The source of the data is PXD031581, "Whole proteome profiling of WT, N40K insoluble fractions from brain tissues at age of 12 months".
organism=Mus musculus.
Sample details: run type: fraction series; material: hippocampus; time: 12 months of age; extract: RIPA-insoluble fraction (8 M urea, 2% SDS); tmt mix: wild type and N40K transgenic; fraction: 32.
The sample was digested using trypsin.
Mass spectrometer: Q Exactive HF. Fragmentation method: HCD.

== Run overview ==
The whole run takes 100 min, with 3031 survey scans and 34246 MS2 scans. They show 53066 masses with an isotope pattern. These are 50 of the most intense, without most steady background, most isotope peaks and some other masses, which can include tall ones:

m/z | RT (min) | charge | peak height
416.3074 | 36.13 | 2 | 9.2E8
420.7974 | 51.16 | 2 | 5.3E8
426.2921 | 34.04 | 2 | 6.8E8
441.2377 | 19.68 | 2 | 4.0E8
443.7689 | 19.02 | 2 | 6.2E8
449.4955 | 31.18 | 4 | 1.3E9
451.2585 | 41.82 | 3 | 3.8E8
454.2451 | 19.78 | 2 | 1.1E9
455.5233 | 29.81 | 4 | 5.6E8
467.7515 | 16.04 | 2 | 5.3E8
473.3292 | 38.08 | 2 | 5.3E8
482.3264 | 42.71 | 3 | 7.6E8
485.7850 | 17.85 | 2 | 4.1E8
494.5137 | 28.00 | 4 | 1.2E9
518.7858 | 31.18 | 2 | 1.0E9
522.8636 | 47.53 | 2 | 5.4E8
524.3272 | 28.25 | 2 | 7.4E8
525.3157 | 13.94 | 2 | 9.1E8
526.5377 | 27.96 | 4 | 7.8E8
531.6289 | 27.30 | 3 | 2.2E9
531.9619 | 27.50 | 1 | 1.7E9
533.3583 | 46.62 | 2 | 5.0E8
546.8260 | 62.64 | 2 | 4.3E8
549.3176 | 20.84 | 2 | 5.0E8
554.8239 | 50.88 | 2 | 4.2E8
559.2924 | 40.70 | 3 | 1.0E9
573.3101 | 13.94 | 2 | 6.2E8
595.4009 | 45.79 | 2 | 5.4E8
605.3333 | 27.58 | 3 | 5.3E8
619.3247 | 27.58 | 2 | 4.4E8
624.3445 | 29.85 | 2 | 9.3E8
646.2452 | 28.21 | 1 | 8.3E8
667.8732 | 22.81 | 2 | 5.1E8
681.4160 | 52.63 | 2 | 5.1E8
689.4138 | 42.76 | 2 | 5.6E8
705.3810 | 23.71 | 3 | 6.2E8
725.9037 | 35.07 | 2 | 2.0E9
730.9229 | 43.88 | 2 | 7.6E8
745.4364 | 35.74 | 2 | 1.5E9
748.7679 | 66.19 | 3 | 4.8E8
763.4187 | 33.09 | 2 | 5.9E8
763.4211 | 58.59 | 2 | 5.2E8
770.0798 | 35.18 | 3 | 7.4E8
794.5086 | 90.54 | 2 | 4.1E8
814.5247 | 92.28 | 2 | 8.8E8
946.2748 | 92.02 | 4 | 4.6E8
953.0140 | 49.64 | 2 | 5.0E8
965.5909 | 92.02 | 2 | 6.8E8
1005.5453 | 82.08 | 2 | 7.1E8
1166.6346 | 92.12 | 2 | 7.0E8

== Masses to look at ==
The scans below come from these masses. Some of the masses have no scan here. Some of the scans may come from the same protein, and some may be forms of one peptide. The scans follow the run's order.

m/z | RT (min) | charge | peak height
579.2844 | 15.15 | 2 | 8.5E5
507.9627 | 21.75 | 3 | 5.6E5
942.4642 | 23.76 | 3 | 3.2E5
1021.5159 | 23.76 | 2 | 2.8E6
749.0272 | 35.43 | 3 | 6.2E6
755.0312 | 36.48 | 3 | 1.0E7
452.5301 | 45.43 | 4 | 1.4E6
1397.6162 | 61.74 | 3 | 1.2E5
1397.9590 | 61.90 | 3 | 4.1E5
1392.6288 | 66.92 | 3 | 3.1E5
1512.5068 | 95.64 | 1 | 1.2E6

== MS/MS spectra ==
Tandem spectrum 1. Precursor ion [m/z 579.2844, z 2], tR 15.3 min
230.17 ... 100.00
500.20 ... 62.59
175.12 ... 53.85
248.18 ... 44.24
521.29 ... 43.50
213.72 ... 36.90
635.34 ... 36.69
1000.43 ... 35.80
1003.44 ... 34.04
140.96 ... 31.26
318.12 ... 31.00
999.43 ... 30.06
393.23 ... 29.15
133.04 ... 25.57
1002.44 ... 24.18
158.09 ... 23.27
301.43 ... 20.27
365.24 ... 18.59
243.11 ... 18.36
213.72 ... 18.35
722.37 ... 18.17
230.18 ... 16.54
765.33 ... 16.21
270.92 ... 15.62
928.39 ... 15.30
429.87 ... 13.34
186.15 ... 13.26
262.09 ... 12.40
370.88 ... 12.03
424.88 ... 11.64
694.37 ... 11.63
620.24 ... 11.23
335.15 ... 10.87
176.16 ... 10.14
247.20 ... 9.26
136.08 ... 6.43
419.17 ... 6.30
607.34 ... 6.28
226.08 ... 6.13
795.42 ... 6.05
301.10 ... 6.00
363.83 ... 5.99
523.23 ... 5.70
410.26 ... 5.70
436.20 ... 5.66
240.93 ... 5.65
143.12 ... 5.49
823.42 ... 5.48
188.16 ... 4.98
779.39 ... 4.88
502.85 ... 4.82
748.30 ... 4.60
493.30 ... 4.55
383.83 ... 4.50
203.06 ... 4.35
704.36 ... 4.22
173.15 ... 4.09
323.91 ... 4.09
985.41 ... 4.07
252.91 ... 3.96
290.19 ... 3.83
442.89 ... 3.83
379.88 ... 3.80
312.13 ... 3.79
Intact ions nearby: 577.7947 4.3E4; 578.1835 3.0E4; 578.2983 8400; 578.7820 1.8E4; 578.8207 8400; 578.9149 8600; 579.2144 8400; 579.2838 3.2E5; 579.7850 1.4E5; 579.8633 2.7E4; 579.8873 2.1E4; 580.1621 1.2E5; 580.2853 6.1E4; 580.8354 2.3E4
Fragment assignments: 133.04 [C(cam) immonium], 136.08 [Y immonium], 158.09 [y1-NH3], 175.12 [y1], 230.17 [tag ion], 318.12 [y2-NH3], 335.15 [y2], 365.24 [a1], 393.23 [b1], 419.17 [y3-NH3], 436.20 [y3], 493.30 [a2], 521.29 [b2], 523.23 [y4], 607.34 [a3], 620.24 [y5-NH3], 635.34 [b3], 694.37 [a4], 704.36 [b4-H2O], 722.37 [b4], 748.30 [y6-NH3], 765.33 [y6], 795.42 [a5], 823.42 [b5]
Sequence: [TMT6plex]-YQNSTC[Carbamidomethyl]R
Confidence in the match: near certain, 99%
Source protein: Protease 1 (P15636, Achromobacter lyticus), a common contaminant

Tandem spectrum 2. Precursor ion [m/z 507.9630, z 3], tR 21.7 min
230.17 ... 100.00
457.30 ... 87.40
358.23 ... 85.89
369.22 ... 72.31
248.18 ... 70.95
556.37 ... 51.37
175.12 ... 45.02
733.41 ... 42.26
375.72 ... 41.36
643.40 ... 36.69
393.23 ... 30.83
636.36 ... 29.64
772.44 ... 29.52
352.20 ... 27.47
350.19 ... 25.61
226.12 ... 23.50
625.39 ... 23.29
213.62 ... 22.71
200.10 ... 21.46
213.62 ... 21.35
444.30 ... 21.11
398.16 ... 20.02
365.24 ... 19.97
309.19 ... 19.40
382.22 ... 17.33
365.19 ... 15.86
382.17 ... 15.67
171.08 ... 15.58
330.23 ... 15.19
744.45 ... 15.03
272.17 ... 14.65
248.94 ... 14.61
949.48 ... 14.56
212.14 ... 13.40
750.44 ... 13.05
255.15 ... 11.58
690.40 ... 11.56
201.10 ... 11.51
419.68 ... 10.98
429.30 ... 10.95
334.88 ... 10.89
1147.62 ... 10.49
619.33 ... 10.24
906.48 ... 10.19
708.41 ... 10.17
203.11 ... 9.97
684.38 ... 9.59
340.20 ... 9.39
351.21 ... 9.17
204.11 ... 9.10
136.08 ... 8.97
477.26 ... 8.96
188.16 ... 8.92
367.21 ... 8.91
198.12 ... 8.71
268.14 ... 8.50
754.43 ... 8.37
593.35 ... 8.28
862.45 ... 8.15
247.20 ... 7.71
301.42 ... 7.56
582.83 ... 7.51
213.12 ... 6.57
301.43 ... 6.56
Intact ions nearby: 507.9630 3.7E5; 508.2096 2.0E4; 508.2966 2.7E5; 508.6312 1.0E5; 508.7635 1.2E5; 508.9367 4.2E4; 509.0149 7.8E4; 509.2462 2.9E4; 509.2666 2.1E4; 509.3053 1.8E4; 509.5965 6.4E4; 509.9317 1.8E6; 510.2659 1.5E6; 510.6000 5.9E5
Fragment assignments: 175.12 [y1], 198.12 [internal PQ-CO], 226.12 [internal PQ], 230.17 [tag ion], 255.15 [y2-NH3], 272.17 [y2], 330.23 [a1], 351.21 [y3-H2O], 352.20 [y3-NH3], 358.23 [b1], 367.21 [y6-NH3^2], 369.22 [y3], 375.72 [y6^2], 382.22 [internal PQR], 429.30 [a2], 457.30 [b2], 556.37 [b3], 582.83 [y10^2], 625.39 [b4-H2O], 636.36 [y5-NH3], 643.40 [b4], 733.41 [y6-NH3], 744.45 [a5], 750.44 [y6], 754.43 [b5-H2O], 772.44 [b5], 862.45 [y7-NH3], 949.48 [y8-NH3], 1147.62 [y10-NH3]
Sequence: [TMT6plex]-QVVSEPQRPPR
Confidence in the match: near certain, 99%
Source protein: Isoform 3 of Transmembrane protein 237 (Tmem237, Q3V0J1-3)

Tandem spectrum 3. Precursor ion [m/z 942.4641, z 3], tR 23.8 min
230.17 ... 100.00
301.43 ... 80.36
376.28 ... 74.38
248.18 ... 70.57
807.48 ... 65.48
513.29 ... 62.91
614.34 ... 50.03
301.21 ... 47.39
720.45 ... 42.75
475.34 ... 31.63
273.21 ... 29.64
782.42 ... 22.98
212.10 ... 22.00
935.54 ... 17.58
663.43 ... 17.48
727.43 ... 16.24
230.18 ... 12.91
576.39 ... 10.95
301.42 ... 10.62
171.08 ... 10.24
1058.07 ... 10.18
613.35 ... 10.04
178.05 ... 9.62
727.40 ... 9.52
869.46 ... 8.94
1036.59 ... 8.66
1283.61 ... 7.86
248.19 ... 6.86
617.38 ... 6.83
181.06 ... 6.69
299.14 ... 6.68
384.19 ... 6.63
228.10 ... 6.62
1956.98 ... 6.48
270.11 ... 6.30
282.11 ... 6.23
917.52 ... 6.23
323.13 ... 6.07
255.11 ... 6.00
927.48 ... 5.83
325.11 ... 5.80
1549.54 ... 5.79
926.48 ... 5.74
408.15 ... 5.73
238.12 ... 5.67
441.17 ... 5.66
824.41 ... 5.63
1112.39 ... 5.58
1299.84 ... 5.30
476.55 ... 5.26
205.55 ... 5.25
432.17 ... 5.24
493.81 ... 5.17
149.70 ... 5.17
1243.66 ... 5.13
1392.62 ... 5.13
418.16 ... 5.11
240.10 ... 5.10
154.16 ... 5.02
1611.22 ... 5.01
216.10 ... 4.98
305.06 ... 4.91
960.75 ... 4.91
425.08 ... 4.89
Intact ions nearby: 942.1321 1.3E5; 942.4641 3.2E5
Fragment assignments: 216.10 [internal SQ], 230.17 [tag ion], 273.21 [a1], 301.21 [b1], 376.28 [y1], 384.19 [internal PASGA], 475.34 [y2], 513.29 [b3], 576.39 [y3], 614.34 [b4], 663.43 [y4], 720.45 [y5], 782.42 [b6], 807.48 [y6], 869.46 [b7], 917.52 [y7-H2O], 926.48 [b8], 927.48 [b8 M+1], 935.54 [y7], 1036.59 [y8], 1283.61 [b12]
Sequence: [TMT6plex]-APN[Deamidated]TPASGANGDGSM[Oxidation]SQTQSGSTVK[TMT6plex]
Confidence in the match: near certain, 98%
Source protein: Protease 1 (P15636, Achromobacter lyticus), a common contaminant

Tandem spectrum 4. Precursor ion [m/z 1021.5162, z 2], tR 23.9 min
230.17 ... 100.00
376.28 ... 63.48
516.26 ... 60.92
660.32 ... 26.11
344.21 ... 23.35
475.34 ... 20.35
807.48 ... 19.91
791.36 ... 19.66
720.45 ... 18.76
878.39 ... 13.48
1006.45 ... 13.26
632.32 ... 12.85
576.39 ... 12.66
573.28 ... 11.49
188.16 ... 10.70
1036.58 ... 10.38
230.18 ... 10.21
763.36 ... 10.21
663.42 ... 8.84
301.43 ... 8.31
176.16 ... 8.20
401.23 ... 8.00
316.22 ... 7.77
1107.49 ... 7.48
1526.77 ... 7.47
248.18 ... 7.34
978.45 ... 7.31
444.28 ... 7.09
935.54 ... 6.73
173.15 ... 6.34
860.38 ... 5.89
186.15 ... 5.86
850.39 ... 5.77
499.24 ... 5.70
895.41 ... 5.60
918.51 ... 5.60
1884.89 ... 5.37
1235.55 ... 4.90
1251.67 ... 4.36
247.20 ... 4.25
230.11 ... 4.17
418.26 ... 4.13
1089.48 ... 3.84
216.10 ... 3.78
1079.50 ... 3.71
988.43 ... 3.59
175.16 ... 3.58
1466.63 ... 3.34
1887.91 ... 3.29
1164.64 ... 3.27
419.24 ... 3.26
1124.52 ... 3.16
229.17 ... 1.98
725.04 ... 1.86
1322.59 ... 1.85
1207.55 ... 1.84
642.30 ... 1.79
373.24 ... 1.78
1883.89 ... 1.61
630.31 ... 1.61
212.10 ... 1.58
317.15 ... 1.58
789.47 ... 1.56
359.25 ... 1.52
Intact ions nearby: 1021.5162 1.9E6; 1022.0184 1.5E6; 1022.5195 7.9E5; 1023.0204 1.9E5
Compared with scan 3, this peptide measures about 783.35 Da lighter. Recurring here: that scan's y1, y2, y3, y4, y5, y6, y7 and y8.
Fragment assignments: 212.10 [internal QT-H2O], 216.10 [internal SQ], 230.11 [internal QT], 230.17 [tag ion], 316.22 [a1], 317.15 [internal SQT], 344.21 [b1], 359.25 [y1-NH3], 373.24 [a2], 376.28 [y1], 401.23 [b2], 475.34 [y2], 499.24 [b3-NH3], 516.26 [b3], 573.28 [b4], 576.39 [y3], 632.32 [a5], 642.30 [b5-H2O], 660.32 [b5], 663.42 [y4], 720.45 [y5], 763.36 [a6], 789.47 [y6-H2O], 791.36 [b6], 807.48 [y6], 850.39 [a7], 860.38 [b7-H2O], 878.39 [b7], 918.51 [y7-NH3], 935.54 [y7], 978.45 [a8], 988.43 [b8-H2O], 1006.45 [b8], 1036.58 [y8], 1079.50 [a9], 1089.48 [b9-H2O], 1107.49 [b9], 1164.64 [y9], 1207.55 [a10], 1235.55 [b10], 1251.67 [y10], 1322.59 [b11], 1466.63 [b13], 1526.77 [y13]
Sequence: [TMT6plex]-NGDGSMSQTQSGSTVK[TMT6plex]
Confidence in the match: near certain, 99%
Source protein: Protease 1 (P15636, Achromobacter lyticus), a common contaminant

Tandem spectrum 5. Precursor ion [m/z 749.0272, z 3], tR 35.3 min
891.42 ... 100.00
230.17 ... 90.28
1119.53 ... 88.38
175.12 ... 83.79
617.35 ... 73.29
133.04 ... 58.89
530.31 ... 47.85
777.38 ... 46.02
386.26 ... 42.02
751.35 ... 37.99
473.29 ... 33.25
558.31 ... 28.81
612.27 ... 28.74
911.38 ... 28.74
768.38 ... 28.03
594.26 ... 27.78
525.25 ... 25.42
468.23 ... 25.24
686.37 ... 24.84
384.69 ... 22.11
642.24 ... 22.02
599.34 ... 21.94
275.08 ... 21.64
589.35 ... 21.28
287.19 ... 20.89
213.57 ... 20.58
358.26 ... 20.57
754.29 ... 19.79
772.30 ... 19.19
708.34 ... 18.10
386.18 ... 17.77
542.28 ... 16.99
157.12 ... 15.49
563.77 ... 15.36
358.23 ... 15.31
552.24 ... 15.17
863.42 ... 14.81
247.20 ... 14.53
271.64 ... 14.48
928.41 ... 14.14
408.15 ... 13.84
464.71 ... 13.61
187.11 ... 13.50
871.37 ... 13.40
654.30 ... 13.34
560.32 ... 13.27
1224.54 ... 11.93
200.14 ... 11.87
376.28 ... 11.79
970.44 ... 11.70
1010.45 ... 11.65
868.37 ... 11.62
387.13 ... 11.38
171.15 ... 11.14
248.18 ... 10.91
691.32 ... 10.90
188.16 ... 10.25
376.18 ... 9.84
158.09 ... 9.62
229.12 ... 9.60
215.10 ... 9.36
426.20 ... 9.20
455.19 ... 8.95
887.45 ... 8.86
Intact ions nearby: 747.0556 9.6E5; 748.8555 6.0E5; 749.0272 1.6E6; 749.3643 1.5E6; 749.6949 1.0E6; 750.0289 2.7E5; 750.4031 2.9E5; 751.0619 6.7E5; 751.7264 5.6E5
Fragment assignments: 133.04 [C(cam) immonium], 158.09 [y1-NH3], 175.12 [y1], 187.11 [internal VS], 215.10 [internal DV], 229.12 [internal ID], 230.17 [tag ion], 271.64 [y5^2], 275.08 [internal C[Carbamidomethyl]N], 287.19 [b1], 358.26 [a2], 376.18 [y7-NH3^2], 384.69 [y7^2], 386.26 [b2], 387.13 [internal C[Carbamidomethyl]PE], 464.71 [y8^2], 468.23 [y4-NH3], 473.29 [b3], 525.25 [y5-NH3], 530.31 [b4], 542.28 [y5], 563.77 [y10^2], 589.35 [a5], 594.26 [internal PEGD[Dehydrated]GR], 599.34 [b5-H2O], 617.35 [b5], 654.30 [y6-NH3], 751.35 [y7-NH3], 768.38 [y7], 777.38 [b6], 863.42 [a7], 891.42 [b7], 911.38 [y8-NH3], 928.41 [y8], 1010.45 [y9-NH3], 1119.53 [b9], 1224.54 [y11-NH3]
Sequence: [TMT6plex]-GVSGSC[Carbamidomethyl]NIDVVC[Carbamidomethyl]PEGD[Dehydrated]GRR
Confidence in the match: very likely, 85%
Could also be: something else [long shot, 15%]
Source protein: Protease 1 (P15636, Achromobacter lyticus), a common contaminant

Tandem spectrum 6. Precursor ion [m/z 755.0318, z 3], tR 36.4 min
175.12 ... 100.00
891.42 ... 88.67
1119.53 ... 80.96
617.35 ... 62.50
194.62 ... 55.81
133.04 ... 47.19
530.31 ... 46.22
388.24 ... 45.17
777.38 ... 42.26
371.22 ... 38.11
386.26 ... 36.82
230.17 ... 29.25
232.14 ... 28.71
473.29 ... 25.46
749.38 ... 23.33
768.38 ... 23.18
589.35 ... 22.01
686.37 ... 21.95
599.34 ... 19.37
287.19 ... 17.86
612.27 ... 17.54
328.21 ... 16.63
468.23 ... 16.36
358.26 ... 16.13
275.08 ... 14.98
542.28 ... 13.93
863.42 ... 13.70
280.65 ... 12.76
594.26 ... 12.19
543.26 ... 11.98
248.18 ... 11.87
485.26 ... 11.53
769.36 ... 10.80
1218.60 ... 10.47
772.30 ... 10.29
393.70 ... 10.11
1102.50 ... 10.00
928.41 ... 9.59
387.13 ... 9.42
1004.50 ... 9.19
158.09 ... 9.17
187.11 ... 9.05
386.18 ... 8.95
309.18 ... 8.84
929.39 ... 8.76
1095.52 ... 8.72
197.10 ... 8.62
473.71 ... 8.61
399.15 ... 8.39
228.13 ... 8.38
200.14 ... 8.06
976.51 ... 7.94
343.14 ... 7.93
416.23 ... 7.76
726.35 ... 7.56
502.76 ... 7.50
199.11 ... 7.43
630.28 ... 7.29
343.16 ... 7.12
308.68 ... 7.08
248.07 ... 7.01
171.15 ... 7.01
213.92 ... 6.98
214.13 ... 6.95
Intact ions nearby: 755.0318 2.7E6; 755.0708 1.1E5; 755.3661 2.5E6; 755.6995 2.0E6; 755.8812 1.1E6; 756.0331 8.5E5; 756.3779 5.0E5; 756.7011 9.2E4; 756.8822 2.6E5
Compared with scan 5, this peptide measures about 18.01 Da heavier. Recurring here: scan 5's b2, b3, b4, b5, b6, b7, b9 and y1. Moved by the same mass, divided by the ion's charge: scan 5's y5^2 to 280.65, y7^2 to 393.70, y8^2 to 473.71.
Fragment assignments: 133.04 [C(cam) immonium], 158.09 [y1-NH3], 175.12 [y1], 187.11 [internal VS], 194.62 [y3^2], 200.14 [internal NI-CO], 214.13 [internal GR], 228.13 [internal NI], 230.17 [tag ion], 248.07 [internal SC[Carbamidomethyl]], 275.08 [internal C[Carbamidomethyl]N], 280.65 [y5^2], 287.19 [b1], 343.16 [internal NID], 358.26 [a2], 371.22 [y3-NH3], 386.18 [internal GDGR], 386.26 [b2], 387.13 [internal C[Carbamidomethyl]PE], 388.24 [y3], 393.70 [y7^2], 399.15 [internal PEGD], 473.29 [b3], 473.71 [y8^2], 485.26 [y4-H2O], 530.31 [b4], 542.28 [y5-H2O], 543.26 [y5-NH3], 589.35 [a5], 599.34 [b5-H2O], 612.27 [internal PEGDGR], 617.35 [b5], 749.38 [a6], 768.38 [y7-H2O], 769.36 [y7-NH3], 777.38 [b6], 863.42 [a7], 891.42 [b7], 928.41 [y8-H2O], 929.39 [y8-NH3], 976.51 [a8], 1004.50 [b8], 1102.50 [b9-NH3], 1119.53 [b9], 1218.60 [b10]
Sequence: [TMT6plex]-GVSGSC[Carbamidomethyl]NIDVVC[Carbamidomethyl]PEGDGRR
Confidence in the match: near certain, 99%
Source protein: Protease 1 (P15636, Achromobacter lyticus), a common contaminant

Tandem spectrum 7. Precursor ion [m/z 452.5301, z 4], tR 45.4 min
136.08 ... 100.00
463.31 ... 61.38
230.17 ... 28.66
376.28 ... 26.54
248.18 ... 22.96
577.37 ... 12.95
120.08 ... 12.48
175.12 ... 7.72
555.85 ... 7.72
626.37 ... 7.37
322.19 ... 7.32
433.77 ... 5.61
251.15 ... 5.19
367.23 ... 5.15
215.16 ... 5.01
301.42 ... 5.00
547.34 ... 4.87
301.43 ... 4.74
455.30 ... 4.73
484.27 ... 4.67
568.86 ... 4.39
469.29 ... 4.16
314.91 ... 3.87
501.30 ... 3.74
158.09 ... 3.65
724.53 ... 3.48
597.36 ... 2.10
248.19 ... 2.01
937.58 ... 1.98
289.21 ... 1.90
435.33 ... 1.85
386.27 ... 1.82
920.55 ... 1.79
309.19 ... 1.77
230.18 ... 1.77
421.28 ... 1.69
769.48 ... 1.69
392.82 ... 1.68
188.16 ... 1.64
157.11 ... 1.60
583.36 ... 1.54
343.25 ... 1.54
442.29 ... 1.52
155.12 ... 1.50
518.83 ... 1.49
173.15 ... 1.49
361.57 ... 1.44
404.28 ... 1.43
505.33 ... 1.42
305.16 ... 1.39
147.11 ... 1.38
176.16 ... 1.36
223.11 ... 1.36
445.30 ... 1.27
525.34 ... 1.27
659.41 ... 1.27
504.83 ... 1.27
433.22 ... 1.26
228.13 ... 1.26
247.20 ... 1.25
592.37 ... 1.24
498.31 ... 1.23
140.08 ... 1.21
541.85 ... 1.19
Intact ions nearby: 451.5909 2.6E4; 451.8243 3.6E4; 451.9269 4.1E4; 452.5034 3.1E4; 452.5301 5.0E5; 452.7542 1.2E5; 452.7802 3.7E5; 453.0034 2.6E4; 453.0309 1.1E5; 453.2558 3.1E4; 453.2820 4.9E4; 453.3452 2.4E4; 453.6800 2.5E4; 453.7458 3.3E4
Fragment assignments: 136.08 [Y immonium], 228.13 [internal AVG], 230.17 [tag ion], 251.15 [b2^2], 376.28 [y1], 386.27 [b1], 433.77 [b5-NH3^2], 442.29 [b5^2], 445.30 [y2-H2O], 463.31 [y2], 469.29 [b6-NH3^2], 484.27 [b2-NH3], 498.31 [internal DIIR], 501.30 [b2], 518.83 [b7-NH3^2], 547.34 [b8-NH3^2], 555.85 [b8^2], 626.37 [y3], 937.58 [b6-NH3]
Sequence: [TMT6plex]-RDIIRAVGAYSK[TMT6plex]
Confidence in the match: near certain, 99%
Source protein: Protease 1 (P15636, Achromobacter lyticus), a common contaminant

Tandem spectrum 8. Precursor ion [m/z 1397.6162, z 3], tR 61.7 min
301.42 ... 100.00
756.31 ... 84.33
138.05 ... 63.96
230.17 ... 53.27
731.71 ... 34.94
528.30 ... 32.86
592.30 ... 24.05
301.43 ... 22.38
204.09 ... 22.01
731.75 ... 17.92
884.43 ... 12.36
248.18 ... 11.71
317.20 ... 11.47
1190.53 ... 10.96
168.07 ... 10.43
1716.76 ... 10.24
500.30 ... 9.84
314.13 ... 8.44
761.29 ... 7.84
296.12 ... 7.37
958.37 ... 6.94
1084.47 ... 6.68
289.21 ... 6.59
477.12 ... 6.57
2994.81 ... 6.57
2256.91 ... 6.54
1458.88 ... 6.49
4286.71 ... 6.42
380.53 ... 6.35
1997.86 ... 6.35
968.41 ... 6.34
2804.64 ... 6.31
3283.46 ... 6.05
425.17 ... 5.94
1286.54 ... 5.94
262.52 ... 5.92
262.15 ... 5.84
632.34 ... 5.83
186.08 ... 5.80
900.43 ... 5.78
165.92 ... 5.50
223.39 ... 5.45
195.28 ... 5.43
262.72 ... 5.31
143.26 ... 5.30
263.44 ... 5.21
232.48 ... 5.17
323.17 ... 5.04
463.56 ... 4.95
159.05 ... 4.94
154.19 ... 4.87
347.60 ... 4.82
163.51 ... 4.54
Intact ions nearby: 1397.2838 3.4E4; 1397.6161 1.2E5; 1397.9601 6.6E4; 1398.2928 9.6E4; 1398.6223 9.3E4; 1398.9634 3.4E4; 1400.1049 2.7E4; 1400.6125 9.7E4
Fragment assignments: 230.17 [tag ion], 262.15 [y2], 289.21 [a1], 296.12 [internal PTD-H2O], 314.13 [internal PTD], 317.20 [b1], 528.30 [b3-CH4SO], 592.30 [b3], 756.31 [y6], 884.43 [b7-CH4SO], 958.37 [y8], 1190.53 [b9], 1286.54 [y11-NH3], 1716.76 [y16]
Sequence: [TMT6plex]-SM[Oxidation]QPGSDQNHFC[Carbamidomethyl]QPTDVAVEPSTGAVFVSDGYC[Carbamidomethyl]NSR picked at isotope +1
Confidence in the match: long shot, 35%
Could also be: [TMT6plex]-SM[Oxidation]QPGSDQNHFC[Carbamidomethyl]Q[Deamidated]PTDVAVEPSTGAVFVSDGYC[Carbamidomethyl]NSR [long shot, 20%]; something else [toss-up, 45%]
Deamidation and a 13C precursor both add about 1 Da.
Source protein: Peptidyl-glycine alpha-amidating monooxygenase (Pam, P97467), if the peptide is right

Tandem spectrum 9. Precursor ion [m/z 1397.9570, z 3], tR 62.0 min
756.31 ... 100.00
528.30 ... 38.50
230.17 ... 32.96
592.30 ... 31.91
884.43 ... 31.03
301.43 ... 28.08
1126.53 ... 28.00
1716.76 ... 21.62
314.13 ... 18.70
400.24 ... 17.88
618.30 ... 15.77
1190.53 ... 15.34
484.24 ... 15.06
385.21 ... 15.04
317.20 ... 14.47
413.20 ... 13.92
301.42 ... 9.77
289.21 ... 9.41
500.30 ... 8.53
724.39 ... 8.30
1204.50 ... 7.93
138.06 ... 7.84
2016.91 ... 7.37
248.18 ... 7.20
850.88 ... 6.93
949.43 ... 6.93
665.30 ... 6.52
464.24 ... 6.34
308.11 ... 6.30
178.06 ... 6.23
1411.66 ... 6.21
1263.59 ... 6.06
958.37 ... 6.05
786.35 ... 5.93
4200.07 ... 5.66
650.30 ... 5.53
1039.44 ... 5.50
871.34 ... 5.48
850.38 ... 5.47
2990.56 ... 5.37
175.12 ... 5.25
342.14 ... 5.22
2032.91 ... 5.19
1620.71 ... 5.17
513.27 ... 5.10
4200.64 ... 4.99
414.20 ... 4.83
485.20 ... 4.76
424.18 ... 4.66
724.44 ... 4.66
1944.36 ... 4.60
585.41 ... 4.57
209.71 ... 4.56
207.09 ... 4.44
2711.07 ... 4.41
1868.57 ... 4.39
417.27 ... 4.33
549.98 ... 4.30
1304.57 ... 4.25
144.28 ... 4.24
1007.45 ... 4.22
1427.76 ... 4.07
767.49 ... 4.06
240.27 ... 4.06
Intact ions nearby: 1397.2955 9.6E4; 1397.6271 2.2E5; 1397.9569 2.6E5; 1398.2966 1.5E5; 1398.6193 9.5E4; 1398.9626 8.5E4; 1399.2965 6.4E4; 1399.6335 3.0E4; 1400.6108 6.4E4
Fragment assignments: 175.12 [y1], 230.17 [tag ion], 289.21 [a1], 314.13 [internal PTD], 317.20 [b1], 385.21 [internal DVAV], 400.24 [b2-CH4SO], 413.20 [internal PTDV], 414.20 [internal PSTGA], 464.24 [b2], 484.24 [internal PTDVA], 485.20 [internal PGSDQ], 513.27 [internal PSTGAV], 528.30 [b3-CH4SO], 592.30 [b3], 756.31 [y6], 850.38 [y16-NH3^2], 850.88 [y16-NH3^2 M+1], 871.34 [y7], 884.43 [b7-CH4SO], 958.37 [y8], 1039.44 [y9-H2O], 1126.53 [b9-CH4SO], 1190.53 [b9], 1204.50 [y10], 1263.59 [b10-CH4SO], 1716.76 [y16]
Sequence: [TMT6plex]-SM[Oxidation]QPGSDQNHFC[Carbamidomethyl]QPTDVAVEPSTGAVFVSDGYC[Carbamidomethyl]NSR picked at isotope +2
Confidence in the match: very likely, 85%
Could also be: something else [long shot, 15%]
Source protein: Peptidyl-glycine alpha-amidating monooxygenase (Pam, P97467)

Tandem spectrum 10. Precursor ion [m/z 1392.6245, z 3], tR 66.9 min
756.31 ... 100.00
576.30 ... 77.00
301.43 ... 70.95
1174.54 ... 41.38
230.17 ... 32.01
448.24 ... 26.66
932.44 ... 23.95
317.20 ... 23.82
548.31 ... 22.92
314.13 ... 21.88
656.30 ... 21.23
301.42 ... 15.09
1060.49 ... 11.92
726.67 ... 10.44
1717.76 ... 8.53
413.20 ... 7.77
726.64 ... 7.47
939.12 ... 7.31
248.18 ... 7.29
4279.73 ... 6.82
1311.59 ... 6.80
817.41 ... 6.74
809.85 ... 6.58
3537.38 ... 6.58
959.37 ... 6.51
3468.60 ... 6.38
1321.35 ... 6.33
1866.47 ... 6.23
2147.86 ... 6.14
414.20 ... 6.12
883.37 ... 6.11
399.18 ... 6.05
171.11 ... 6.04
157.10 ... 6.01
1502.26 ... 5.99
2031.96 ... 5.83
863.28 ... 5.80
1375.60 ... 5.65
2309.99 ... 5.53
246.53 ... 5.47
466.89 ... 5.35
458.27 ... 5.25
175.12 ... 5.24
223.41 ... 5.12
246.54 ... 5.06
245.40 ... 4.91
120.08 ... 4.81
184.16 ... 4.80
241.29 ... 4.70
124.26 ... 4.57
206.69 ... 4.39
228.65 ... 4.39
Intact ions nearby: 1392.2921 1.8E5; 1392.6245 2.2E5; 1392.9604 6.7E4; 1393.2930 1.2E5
Fragment assignments: 120.08 [F immonium], 171.11 [internal VA], 175.12 [y1], 230.17 [tag ion], 314.13 [internal PTD], 317.20 [b1], 399.18 [internal NHF], 413.20 [internal PTDV], 414.20 [internal PSTGA], 448.24 [b2], 548.31 [a3], 576.30 [b3], 656.30 [b10^2], 756.31 [y6], 809.85 [b12^2], 817.41 [b6], 932.44 [b7], 1060.49 [b8], 1174.54 [b9], 1311.59 [b10]
Sequence: [TMT6plex]-SMQPGSDQNHFC[Carbamidomethyl]QPTDVAVEPSTGAVFVSDGYC[Carbamidomethyl]NSR picked at isotope +2
Confidence in the match: likely, 75%
Could also be: [TMT6plex]-SMQPGSDQNHFC[Carbamidomethyl]QPTDVAVEPSTGAVFVSDGYC[Carbamidomethyl]N[Deamidated]SR picked at isotope +1 [long shot, 5%]; [TMT6plex]-SMQPGSDQNHFC[Carbamidomethyl]Q[Deamidated]PTDVAVEPSTGAVFVSDGYC[Carbamidomethyl]NSR picked at isotope +1 [long shot, 5%]
Deamidation and a 13C precursor both add about 1 Da.
Source protein: Peptidyl-glycine alpha-amidating monooxygenase (Pam, P97467)

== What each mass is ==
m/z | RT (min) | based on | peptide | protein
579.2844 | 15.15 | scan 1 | [TMT6plex]-YQNSTC[Carbamidomethyl]R | Protease 1 (P15636) of Achromobacter lyticus, a contaminant
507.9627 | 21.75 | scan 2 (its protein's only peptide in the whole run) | [TMT6plex]-QVVSEPQRPPR | Tmem237 (rests on one peptide)
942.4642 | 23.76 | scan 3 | [TMT6plex]-APN[Deamidated]TPASGANGDGSM[Oxidation]SQTQSGSTVK[TMT6plex] | Protease 1 (P15636) of Achromobacter lyticus, a contaminant
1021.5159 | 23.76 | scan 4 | [TMT6plex]-NGDGSMSQTQSGSTVK[TMT6plex] | Protease 1 (P15636) of Achromobacter lyticus, a contaminant
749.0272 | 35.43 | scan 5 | [TMT6plex]-GVSGSC[Carbamidomethyl]NIDVVC[Carbamidomethyl]PEGD[Dehydrated]GRR | Protease 1 (P15636) of Achromobacter lyticus, a contaminant
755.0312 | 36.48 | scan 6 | [TMT6plex]-GVSGSC[Carbamidomethyl]NIDVVC[Carbamidomethyl]PEGDGRR | Protease 1 (P15636) of Achromobacter lyticus, a contaminant
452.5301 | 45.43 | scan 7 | [TMT6plex]-RDIIRAVGAYSK[TMT6plex] | Protease 1 (P15636) of Achromobacter lyticus, a contaminant
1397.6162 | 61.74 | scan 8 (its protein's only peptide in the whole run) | [TMT6plex]-SM[Oxidation]QPGSDQNHFC[Carbamidomethyl]QPTDVAVEPSTGAVFVSDGYC[Carbamidomethyl]NSR picked at isotope +1 (only a guess) | Pam, if the peptide is right (rests on one peptide)
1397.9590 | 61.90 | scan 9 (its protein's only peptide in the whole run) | [TMT6plex]-SM[Oxidation]QPGSDQNHFC[Carbamidomethyl]QPTDVAVEPSTGAVFVSDGYC[Carbamidomethyl]NSR picked at isotope +2 | Pam (rests on one peptide)
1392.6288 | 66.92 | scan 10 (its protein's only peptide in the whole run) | [TMT6plex]-SMQPGSDQNHFC[Carbamidomethyl]QPTDVAVEPSTGAVFVSDGYC[Carbamidomethyl]NSR picked at isotope +2 (uncertain) | Pam (rests on one peptide)
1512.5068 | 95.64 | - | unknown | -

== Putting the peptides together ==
- Scans 1, 3, 4, 5, 6 and 7: 5 peptides of Protease 1 (P15636, Achromobacter lyticus), a common contaminant. These scans cover residues 206-235 and 280-311 of its 653 residues.